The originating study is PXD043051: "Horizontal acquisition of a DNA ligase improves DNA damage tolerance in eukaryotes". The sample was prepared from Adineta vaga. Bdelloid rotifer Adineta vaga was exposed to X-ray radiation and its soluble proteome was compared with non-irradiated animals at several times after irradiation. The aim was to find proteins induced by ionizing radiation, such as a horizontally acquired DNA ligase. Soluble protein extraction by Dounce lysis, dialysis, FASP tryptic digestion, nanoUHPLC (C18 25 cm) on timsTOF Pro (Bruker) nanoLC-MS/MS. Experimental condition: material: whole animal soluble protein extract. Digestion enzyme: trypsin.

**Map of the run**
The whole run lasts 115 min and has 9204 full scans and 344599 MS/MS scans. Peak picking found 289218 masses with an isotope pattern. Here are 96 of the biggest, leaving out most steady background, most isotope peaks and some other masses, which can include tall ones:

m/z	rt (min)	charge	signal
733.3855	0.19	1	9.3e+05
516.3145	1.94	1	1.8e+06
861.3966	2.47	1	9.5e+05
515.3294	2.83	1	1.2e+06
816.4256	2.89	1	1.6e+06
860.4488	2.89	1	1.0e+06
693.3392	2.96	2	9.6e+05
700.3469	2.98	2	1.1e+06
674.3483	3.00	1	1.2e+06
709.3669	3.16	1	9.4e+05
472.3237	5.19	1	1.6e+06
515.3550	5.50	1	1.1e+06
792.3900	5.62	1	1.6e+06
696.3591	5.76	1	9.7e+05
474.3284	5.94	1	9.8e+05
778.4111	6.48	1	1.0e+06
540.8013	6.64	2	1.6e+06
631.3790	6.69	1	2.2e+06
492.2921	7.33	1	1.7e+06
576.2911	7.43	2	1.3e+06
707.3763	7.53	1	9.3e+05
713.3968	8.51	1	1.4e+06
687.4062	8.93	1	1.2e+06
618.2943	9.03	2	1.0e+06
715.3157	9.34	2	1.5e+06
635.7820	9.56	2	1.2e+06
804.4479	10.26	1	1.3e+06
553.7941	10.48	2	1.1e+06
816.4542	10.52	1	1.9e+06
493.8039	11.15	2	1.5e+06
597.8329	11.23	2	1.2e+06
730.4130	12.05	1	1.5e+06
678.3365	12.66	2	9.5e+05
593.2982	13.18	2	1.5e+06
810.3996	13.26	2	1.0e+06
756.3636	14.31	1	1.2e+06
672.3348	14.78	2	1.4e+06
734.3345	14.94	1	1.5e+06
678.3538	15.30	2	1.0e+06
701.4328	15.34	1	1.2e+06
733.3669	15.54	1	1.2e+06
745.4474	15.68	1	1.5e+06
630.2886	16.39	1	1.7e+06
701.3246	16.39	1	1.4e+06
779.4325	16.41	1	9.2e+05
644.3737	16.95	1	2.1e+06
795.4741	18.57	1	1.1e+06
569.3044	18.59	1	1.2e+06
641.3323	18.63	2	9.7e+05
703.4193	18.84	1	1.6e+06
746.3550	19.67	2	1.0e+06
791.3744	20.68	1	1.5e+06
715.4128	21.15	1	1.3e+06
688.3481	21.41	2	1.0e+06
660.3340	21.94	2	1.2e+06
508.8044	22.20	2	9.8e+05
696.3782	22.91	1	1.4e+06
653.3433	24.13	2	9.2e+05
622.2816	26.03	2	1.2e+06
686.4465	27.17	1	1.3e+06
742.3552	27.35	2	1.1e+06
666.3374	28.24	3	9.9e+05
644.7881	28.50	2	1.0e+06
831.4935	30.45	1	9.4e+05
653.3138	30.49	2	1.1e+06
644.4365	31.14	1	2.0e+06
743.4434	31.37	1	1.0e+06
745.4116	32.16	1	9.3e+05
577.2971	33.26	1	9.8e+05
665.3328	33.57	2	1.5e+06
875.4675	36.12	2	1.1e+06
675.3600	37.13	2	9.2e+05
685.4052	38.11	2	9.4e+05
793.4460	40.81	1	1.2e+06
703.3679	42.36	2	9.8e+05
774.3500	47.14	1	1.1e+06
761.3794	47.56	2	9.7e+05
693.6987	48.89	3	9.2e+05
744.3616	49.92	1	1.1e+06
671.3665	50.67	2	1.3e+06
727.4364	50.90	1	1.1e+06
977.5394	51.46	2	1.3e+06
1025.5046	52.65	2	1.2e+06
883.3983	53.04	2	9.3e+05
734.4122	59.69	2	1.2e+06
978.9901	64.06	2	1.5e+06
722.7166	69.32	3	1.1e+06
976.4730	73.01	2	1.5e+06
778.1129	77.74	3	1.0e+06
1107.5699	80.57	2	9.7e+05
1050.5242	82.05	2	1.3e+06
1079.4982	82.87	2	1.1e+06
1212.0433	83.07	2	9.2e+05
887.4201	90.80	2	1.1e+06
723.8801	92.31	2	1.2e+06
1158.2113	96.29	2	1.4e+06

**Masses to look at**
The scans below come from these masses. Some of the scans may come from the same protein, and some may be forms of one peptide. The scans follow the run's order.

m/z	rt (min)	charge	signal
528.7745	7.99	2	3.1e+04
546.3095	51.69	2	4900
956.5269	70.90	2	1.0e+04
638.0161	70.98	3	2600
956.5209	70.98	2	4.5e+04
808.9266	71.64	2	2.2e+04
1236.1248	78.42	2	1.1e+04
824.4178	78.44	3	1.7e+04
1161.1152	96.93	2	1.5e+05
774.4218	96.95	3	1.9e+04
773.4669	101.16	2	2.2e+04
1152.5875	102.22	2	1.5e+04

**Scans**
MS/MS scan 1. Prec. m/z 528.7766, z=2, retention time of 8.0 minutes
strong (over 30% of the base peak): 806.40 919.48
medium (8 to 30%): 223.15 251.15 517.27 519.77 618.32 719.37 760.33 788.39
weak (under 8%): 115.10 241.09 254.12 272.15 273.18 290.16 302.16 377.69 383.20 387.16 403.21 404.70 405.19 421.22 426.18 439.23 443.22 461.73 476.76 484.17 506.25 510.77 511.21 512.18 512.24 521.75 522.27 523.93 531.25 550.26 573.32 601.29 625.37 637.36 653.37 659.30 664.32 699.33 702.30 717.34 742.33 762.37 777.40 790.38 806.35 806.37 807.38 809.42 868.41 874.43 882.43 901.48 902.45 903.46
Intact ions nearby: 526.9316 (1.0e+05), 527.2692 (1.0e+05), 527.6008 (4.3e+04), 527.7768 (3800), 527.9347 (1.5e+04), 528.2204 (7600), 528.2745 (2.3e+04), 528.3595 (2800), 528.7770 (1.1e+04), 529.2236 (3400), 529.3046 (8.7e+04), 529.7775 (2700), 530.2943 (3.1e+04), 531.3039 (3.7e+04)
Candidates, best first:
1) HLSTTINDR (0.99)
Source protein: PHD-type domain-containing protein (XAT740_LOCUS17707, A0A814N4J9, Adineta ricciae)
Explained peaks:
a(2)	223.15
b(2)	251.15
y(3)-NH3	387.16
b(4)-H2O	421.22
b(4)	439.23
y(4)	517.27
parent-H2O++	519.77
b(5)-H2O	522.27
y(5)-NH3	601.29
y(5)	618.32
a(6)	625.37
b(6)	653.37
y(6)	719.37
y(7)-H2O	788.39
y(7)	806.40
b(8)	882.43
y(8)-H2O	901.48
y(8)-NH3	902.45
y(8)	919.48

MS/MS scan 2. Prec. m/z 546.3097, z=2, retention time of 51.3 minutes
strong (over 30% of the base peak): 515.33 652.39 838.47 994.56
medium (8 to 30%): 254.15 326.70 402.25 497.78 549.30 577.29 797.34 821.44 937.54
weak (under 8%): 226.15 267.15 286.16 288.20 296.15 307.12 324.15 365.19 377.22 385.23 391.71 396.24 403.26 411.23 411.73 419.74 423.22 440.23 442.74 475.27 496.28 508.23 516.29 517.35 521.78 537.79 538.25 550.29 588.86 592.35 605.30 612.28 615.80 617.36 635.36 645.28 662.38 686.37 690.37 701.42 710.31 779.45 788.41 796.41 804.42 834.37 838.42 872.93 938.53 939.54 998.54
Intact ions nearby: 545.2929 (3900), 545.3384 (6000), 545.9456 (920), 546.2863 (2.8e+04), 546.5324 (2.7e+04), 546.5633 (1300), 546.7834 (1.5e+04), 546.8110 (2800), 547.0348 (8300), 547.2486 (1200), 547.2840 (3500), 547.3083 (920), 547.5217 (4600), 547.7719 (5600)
Candidates, best first:
1) PGVWHLNLR (0.99)
Source protein: PHD-type domain-containing protein (XAT740_LOCUS17707, A0A814N4J9, Adineta ricciae)
Explained peaks:
a(3)	226.15
b(3)	254.15
int VW	286.16
y(2)	288.20
int WH-CO	296.15
int WH	324.15
y(5)++	326.70
int HLN	365.19
y(3)-NH3	385.23
y(3)	402.25
y(6)++	419.74
int VWH	423.22
b(4)	440.23
y(8)++	497.78
y(4)	515.33
parent-NH3++	537.79
a(5)	549.30
b(5)	577.29
y(5)-NH3	635.36
y(5)	652.39
a(6)	662.38
b(6)	690.37
b(7)	804.42
y(6)-NH3	821.44
y(6)	838.47
y(7)	937.54
y(8)	994.56

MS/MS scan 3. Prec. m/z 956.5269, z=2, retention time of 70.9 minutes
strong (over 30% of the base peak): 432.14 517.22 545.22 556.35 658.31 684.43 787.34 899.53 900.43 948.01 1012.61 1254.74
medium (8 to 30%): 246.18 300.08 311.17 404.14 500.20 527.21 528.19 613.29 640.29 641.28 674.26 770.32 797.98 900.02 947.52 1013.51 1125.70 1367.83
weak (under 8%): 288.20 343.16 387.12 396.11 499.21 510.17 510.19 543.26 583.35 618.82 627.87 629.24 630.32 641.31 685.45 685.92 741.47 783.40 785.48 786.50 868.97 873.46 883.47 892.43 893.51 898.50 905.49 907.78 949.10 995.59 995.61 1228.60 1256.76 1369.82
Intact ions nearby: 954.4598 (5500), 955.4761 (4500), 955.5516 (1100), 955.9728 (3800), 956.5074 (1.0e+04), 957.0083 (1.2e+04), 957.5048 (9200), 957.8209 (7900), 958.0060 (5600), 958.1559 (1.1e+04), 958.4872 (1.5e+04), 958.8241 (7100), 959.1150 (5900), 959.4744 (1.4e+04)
Candidates, best first:
1) DSDNIIELLNTKPNVVK (0.99)
Source protein: PHD-type domain-containing protein (XAT740_LOCUS17707, A0A814N4J9, Adineta ricciae)
Explained peaks:
y(2)	246.18
int PNV	311.17
int DNI	343.16
a(4)	404.14
b(4)	432.14
a(5)	517.22
b(5)-H2O	527.21
b(5)-NH3	528.19
b(5)	545.22
y(5)	556.35
y(11)++	627.87
b(6)-H2O	640.29
b(6)-NH3	641.28
b(6)	658.31
y(12)++	684.43
b(7)-NH3	770.32
y(7)	785.48
b(7)	787.34
y(14)++	797.98
b(16)++	883.47
y(8)	899.53
b(8)	900.43
parent-H2O++	947.52
parent-NH3++	948.01
y(9)-NH3	995.59
y(9)	1012.61
b(9)	1013.51
y(10)	1125.70
b(11)	1228.60
y(11)	1254.74
y(12)	1367.83

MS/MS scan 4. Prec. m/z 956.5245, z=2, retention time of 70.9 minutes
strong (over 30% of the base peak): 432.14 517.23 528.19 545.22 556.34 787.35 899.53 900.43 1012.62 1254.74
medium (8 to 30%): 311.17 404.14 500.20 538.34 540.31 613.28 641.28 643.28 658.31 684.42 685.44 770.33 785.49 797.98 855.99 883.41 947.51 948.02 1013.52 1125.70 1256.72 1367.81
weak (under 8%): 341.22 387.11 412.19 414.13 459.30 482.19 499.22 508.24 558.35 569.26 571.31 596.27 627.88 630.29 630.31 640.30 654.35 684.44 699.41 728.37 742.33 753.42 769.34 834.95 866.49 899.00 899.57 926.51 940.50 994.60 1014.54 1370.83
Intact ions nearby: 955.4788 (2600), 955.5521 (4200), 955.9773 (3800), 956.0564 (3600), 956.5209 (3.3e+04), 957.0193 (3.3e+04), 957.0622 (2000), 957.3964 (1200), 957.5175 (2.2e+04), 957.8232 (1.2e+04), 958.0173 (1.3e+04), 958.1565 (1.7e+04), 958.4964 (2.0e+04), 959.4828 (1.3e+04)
Same precursor as scan 3 and at about the same time. The peaks in common include scan 3's y(8), y(9), y(10), y(11), y(11)++, y(12), y(12)++ and y(14)++.
Candidates, best first:
1) DSDNIIELLNTKPNVVK (0.99)
Source protein: PHD-type domain-containing protein (XAT740_LOCUS17707, A0A814N4J9, Adineta ricciae)
Explained peaks:
int PNV	311.17
a(4)	404.14
b(4)-H2O	414.13
b(4)	432.14
y(4)	459.30
a(5)	517.23
b(5)-NH3	528.19
b(5)	545.22
y(5)	556.34
y(11)++	627.88
a(6)	630.31
b(6)-H2O	640.30
b(6)-NH3	641.28
b(6)	658.31
y(12)++	684.42
y(6)	684.44
b(7)-H2O	769.34
b(7)-NH3	770.33
y(7)	785.49
b(7)	787.35
y(14)++	797.98
b(8)-NH3	883.41
y(16)++	899.00
y(8)	899.53
b(8)	900.43
parent-H2O++	947.51
parent-NH3++	948.02
y(9)-H2O	994.60
y(9)	1012.62
b(9)	1013.52
y(10)	1125.70
y(11)	1254.74
y(12)	1367.81

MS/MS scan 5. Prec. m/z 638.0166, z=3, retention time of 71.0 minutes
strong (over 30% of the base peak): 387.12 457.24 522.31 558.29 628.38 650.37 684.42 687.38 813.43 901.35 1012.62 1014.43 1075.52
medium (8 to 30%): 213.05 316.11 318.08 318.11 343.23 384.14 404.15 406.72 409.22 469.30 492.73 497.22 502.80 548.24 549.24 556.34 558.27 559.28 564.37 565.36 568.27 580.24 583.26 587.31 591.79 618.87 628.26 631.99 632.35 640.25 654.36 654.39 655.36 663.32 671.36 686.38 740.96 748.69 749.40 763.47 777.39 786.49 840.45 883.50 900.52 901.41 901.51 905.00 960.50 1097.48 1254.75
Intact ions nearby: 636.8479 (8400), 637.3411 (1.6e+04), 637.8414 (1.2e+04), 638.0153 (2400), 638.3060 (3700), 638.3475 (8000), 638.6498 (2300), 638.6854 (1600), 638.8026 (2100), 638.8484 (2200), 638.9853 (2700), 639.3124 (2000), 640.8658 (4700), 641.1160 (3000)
Same neutral mass as scan 4, in a different charge state and at about the same time. Recurring here: that scan's y(5), y(9), y(11) and y(12)++.
Candidates, best first:
1) DSDNIIELLNTKPNVVK (0.90)
Source protein: PHD-type domain-containing protein (XAT740_LOCUS17707, A0A814N4J9, Adineta ricciae)
Explained peaks:
y(5)	556.34
y(11)-H2O++	618.87
parent-NH3+++	632.35
y(12)++	684.42
y(13)++	740.96
y(9)	1012.62
y(11)	1254.75

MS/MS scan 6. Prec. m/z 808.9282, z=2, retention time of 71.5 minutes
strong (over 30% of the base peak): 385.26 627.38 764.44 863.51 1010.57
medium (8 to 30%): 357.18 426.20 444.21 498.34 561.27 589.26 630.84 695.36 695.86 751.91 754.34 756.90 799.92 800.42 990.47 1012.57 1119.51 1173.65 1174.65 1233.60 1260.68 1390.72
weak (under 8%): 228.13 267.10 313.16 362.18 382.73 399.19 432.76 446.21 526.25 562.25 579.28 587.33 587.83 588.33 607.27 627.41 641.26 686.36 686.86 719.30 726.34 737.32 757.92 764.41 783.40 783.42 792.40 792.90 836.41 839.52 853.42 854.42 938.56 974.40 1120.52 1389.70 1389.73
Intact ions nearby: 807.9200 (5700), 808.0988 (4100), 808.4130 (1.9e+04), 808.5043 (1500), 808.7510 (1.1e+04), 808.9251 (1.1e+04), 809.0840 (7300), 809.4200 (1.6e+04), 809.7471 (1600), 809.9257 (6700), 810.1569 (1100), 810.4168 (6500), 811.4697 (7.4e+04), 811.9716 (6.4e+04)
Candidates, best first: no peptide assigned

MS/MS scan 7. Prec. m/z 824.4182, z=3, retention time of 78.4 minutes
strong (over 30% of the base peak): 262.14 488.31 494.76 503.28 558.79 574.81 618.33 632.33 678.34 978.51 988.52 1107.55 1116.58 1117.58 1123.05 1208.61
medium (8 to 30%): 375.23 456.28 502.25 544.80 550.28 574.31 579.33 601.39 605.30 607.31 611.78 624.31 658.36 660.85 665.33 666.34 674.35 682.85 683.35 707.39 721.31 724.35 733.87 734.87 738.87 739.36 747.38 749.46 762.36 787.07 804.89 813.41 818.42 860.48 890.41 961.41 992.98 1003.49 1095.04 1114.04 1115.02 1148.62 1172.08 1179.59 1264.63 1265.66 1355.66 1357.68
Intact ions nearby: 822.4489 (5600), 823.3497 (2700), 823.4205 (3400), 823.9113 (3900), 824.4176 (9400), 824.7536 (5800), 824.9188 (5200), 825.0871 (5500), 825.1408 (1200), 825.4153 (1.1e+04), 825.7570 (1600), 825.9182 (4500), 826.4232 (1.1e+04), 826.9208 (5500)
Candidates, best first:
1) ILGPLHNNEQFTEDDFILLDK (0.99)
Source protein: PHD-type domain-containing protein (XAT740_LOCUS17707, A0A814N4J9, Adineta ricciae)
Explained peaks:
y(2)	262.14
y(3)	375.23
y(4)	488.31
b(9)++	494.76
b(10)-NH3++	550.28
b(10)++	558.79
y(5)	601.39
b(11)++	632.33
b(12)-NH3++	674.35
y(11)++	678.34
b(12)++	682.85
b(12)++ 13C	683.35
y(12)-NH3++	733.87
b(13)-NH3++	738.87
b(13)++	747.38
b(14)++	804.89
parent-H2O+++	818.42
y(8)	978.51
b(9)	988.52
y(9)	1107.55
y(19)-H2O++	1114.04
b(10)	1116.58
b(10) 13C	1117.58
y(19)++	1123.05
y(20)++	1179.59
y(10)	1208.61
y(11)	1355.66

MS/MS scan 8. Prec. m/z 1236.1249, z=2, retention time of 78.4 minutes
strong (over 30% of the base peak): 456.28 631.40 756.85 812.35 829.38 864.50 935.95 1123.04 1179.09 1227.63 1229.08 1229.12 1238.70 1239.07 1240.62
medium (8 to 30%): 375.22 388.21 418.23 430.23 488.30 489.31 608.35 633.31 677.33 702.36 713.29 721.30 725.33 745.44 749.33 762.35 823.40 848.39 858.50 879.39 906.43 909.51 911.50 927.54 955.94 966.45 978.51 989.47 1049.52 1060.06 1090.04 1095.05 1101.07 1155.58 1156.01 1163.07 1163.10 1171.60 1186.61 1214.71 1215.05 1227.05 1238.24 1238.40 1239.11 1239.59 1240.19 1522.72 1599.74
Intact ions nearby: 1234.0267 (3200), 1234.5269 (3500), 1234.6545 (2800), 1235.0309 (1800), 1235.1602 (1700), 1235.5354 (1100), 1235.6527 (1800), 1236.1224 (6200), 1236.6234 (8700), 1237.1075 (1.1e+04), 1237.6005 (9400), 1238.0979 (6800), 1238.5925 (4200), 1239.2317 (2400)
Same neutral mass as scan 7, at another charge and at about the same time. Shared peaks include scan 7's y(3), y(4), y(8) and y(19)++.
Candidates, best first:
1) ILGPLHNNEQFTEDDFILLDK (0.90)
Source protein: PHD-type domain-containing protein (XAT740_LOCUS17707, A0A814N4J9, Adineta ricciae)
Explained peaks:
y(3)	375.22
y(4)	488.30
b(6)	631.40
b(7)	745.44
b(16)++	935.95
y(8)	978.51
y(16)++	989.47
y(19)++	1123.04
b(20)++	1163.07
parent-NH3++	1227.63

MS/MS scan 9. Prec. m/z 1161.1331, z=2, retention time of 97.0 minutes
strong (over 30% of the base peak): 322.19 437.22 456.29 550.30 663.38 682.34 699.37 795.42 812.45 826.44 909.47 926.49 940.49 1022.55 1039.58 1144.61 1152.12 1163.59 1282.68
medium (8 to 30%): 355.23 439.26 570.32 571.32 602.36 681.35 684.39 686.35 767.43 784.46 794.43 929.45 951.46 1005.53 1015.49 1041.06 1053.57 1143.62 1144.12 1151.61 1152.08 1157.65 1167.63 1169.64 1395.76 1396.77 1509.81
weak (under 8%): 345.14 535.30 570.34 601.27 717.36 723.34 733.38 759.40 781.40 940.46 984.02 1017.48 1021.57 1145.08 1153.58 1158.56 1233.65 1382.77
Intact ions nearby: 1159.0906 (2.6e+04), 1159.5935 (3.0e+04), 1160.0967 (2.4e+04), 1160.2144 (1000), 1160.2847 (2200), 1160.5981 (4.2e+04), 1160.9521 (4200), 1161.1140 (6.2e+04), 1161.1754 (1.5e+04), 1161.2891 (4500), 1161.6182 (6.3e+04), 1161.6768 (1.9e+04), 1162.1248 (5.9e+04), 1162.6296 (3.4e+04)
Candidates, best first:
1) QLLTNELNIQTINYILDFR (0.99)
Source protein: PHD-type domain-containing protein (XAT740_LOCUS17707, A0A814N4J9, Adineta ricciae)
Explained peaks:
y(2)	322.19
int TNE	345.14
b(3)	355.23
y(3)	437.22
b(4)-NH3	439.26
b(4)	456.29
y(4)	550.30
b(5)	570.32
y(5)	663.38
b(6)-H2O	681.35
b(6)-NH3	682.34
b(6)	699.37
a(7)	784.46
b(7)-H2O	794.43
b(7)-NH3	795.42
b(7)	812.45
y(6)	826.44
b(8)-NH3	909.47
b(8)	926.49
y(7)	940.49
y(16)++	984.02
b(9)-H2O	1021.57
b(9)-NH3	1022.55
b(9)	1039.58
y(8)	1053.57
parent-H2O++	1152.12
b(10)	1167.63
y(10)	1282.68
y(11)	1395.76
y(11) 13C	1396.77
y(12)	1509.81

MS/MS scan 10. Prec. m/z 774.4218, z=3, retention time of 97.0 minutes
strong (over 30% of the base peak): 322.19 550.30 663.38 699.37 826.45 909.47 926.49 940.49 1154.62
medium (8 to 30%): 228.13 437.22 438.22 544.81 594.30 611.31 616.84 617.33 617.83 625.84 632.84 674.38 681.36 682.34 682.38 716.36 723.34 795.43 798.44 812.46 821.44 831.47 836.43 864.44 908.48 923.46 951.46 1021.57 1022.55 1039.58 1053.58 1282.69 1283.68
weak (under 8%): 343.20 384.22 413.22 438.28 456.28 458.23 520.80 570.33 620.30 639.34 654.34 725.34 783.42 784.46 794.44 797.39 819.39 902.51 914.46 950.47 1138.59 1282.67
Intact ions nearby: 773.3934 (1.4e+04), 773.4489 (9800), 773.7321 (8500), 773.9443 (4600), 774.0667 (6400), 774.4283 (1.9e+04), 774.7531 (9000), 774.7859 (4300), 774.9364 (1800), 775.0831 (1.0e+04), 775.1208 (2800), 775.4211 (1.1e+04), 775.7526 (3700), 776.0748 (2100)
The same neutral mass as scan 9, at another charge and at about the same time. Shared peaks include scan 9's y(2), y(3), y(4), y(5), y(6), y(7), y(8) and y(10).
Candidates, best first:
1) QLLTNELNIQTINYILDFR (0.99)
Source protein: PHD-type domain-containing protein (XAT740_LOCUS17707, A0A814N4J9, Adineta ricciae)
Explained peaks:
int LN	228.13
y(2)	322.19
int IQT	343.20
y(3)	437.22
b(4)-H2O	438.28
b(4)	456.28
int LTNE	458.23
y(4)	550.30
b(5)	570.33
y(10)-H2O++	632.84
y(5)	663.38
b(6)-H2O	681.36
b(6)-NH3	682.34
b(6)	699.37
a(7)	784.46
b(7)-H2O	794.44
b(7)-NH3	795.43
b(7)	812.46
y(6)	826.45
b(8)-H2O	908.48
b(8)-NH3	909.47
y(7)-NH3	923.46
b(8)	926.49
y(7)	940.49
b(9)-H2O	1021.57
b(9)-NH3	1022.55
b(9)	1039.58
y(8)	1053.58
y(9)	1154.62
y(10)	1282.67
Probable co-eluting peptide: TTIGMDISPIDLINIESFANR, 3+, precursor 774.07. Ions: y(5) 594.30, y(6) 723.34, b(8) 819.39, y(7) 836.43, y(8) 950.47

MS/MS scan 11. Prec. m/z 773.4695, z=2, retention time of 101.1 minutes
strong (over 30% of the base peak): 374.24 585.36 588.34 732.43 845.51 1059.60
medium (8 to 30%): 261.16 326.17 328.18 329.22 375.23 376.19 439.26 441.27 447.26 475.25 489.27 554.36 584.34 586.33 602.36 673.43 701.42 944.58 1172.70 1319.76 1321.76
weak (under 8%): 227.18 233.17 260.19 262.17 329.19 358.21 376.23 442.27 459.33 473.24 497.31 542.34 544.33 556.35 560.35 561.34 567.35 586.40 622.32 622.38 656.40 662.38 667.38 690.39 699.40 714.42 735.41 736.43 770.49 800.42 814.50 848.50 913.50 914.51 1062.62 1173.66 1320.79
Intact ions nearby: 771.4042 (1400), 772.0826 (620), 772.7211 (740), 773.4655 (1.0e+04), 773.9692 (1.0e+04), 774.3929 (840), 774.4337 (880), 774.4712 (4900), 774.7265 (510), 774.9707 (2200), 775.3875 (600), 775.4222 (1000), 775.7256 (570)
Candidates, best first:
1) ILFLDVLFPLDLK (0.99)
Source protein: PHD-type domain-containing protein (XAT740_LOCUS17707, A0A814N4J9, Adineta ricciae)
Explained peaks:
b(2)	227.18
int LF-CO	233.17
y(2)	260.19
int LF	261.16
int PLD	326.17
y(6)-NH3++	358.21
b(3)	374.24
y(3)	375.23
int FLD	376.19
int PLDL	439.26
int LDVL	441.27
int FPLD	473.24
int FLDV	475.25
int LFLD	489.27
y(5)-H2O	567.35
b(5)-H2O	584.34
y(5)	585.36
b(5)	602.36
a(6)	673.43
b(6)	701.42
y(6)-H2O	714.42
y(6)	732.43
b(7)	814.50
y(7)	845.51
y(8)	944.58
y(9)	1059.60
y(10)	1172.70
y(11)	1319.76

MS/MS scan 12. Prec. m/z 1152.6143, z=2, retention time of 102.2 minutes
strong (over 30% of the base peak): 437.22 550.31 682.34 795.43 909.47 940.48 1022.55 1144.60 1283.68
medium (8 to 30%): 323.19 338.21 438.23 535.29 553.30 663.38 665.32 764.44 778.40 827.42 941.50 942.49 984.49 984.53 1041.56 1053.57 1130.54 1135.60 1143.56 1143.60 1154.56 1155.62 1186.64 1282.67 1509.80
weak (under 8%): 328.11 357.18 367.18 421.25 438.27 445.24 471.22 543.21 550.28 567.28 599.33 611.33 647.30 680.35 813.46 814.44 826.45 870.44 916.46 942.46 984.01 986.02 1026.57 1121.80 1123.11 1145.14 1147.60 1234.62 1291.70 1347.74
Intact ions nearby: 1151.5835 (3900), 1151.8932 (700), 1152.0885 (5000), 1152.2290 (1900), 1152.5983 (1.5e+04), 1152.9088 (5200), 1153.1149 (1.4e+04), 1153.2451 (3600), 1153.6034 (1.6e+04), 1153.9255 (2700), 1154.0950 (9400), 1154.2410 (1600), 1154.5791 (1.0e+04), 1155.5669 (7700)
Relative to scan 10, the neutral mass is about 17.03 Da lighter. Recurring here: scan 10's y(3), y(4), y(5), y(6), y(7), y(8) and y(10). Moved by the same mass: that scan's b(5) to 553.30, b(6) to 682.34, b(7) to 795.43, b(8) to 909.47, b(9) to 1022.55.
Candidates, best first:
1) (pyro)-QLLTNELNIQTINYILDFR (0.99)
Source protein: PHD-type domain-containing protein (XAT740_LOCUS17707, A0A814N4J9, Adineta ricciae)
Explained peaks:
b(3)	338.21
b(4)-H2O	421.25
y(3)	437.22
int NELN	471.22
b(5)-H2O	535.29
y(4)	550.31
b(5)	553.30
y(5)	663.38
b(6)-NH3	665.32
b(6)	682.34
b(7)-NH3	778.40
b(7)	795.43
y(6)	826.45
b(8)	909.47
y(7)	940.48
y(16)++	984.01
b(9)	1022.55
y(8)	1053.57
parent-H2O++	1143.60
b(11)-NH3	1234.62
y(10)	1282.67
b(12)-NH3	1347.74
y(12)	1509.80

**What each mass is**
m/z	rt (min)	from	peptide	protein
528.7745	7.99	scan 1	HLSTTINDR	PHD-type domain-containing protein (A0A814N4J9)
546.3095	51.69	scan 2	PGVWHLNLR	PHD-type domain-containing protein (A0A814N4J9)
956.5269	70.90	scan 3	DSDNIIELLNTKPNVVK	PHD-type domain-containing protein (A0A814N4J9)
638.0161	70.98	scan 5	DSDNIIELLNTKPNVVK	PHD-type domain-containing protein (A0A814N4J9)
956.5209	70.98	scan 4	DSDNIIELLNTKPNVVK	PHD-type domain-containing protein (A0A814N4J9)
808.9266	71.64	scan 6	unlabelled	-
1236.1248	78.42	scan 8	ILGPLHNNEQFTEDDFILLDK	PHD-type domain-containing protein (A0A814N4J9)
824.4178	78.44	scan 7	ILGPLHNNEQFTEDDFILLDK	PHD-type domain-containing protein (A0A814N4J9)
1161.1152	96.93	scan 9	QLLTNELNIQTINYILDFR	PHD-type domain-containing protein (A0A814N4J9)
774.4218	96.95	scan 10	QLLTNELNIQTINYILDFR	PHD-type domain-containing protein (A0A814N4J9)
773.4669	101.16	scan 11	ILFLDVLFPLDLK	PHD-type domain-containing protein (A0A814N4J9)
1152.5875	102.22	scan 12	(pyro)-QLLTNELNIQTINYILDFR	PHD-type domain-containing protein (A0A814N4J9)

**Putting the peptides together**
- Scans 1, 2, 3, 4, 5, 7, 8, 9, 10, 11 and 12: 6 peptides of PHD-type domain-containing protein (XAT740_LOCUS17707, A0A814N4J9, Adineta ricciae). These scans cover residues 1603-1621, 1833-1849, 2057-2086, 2316-2324 and 2504-2516 of its 2726 residues.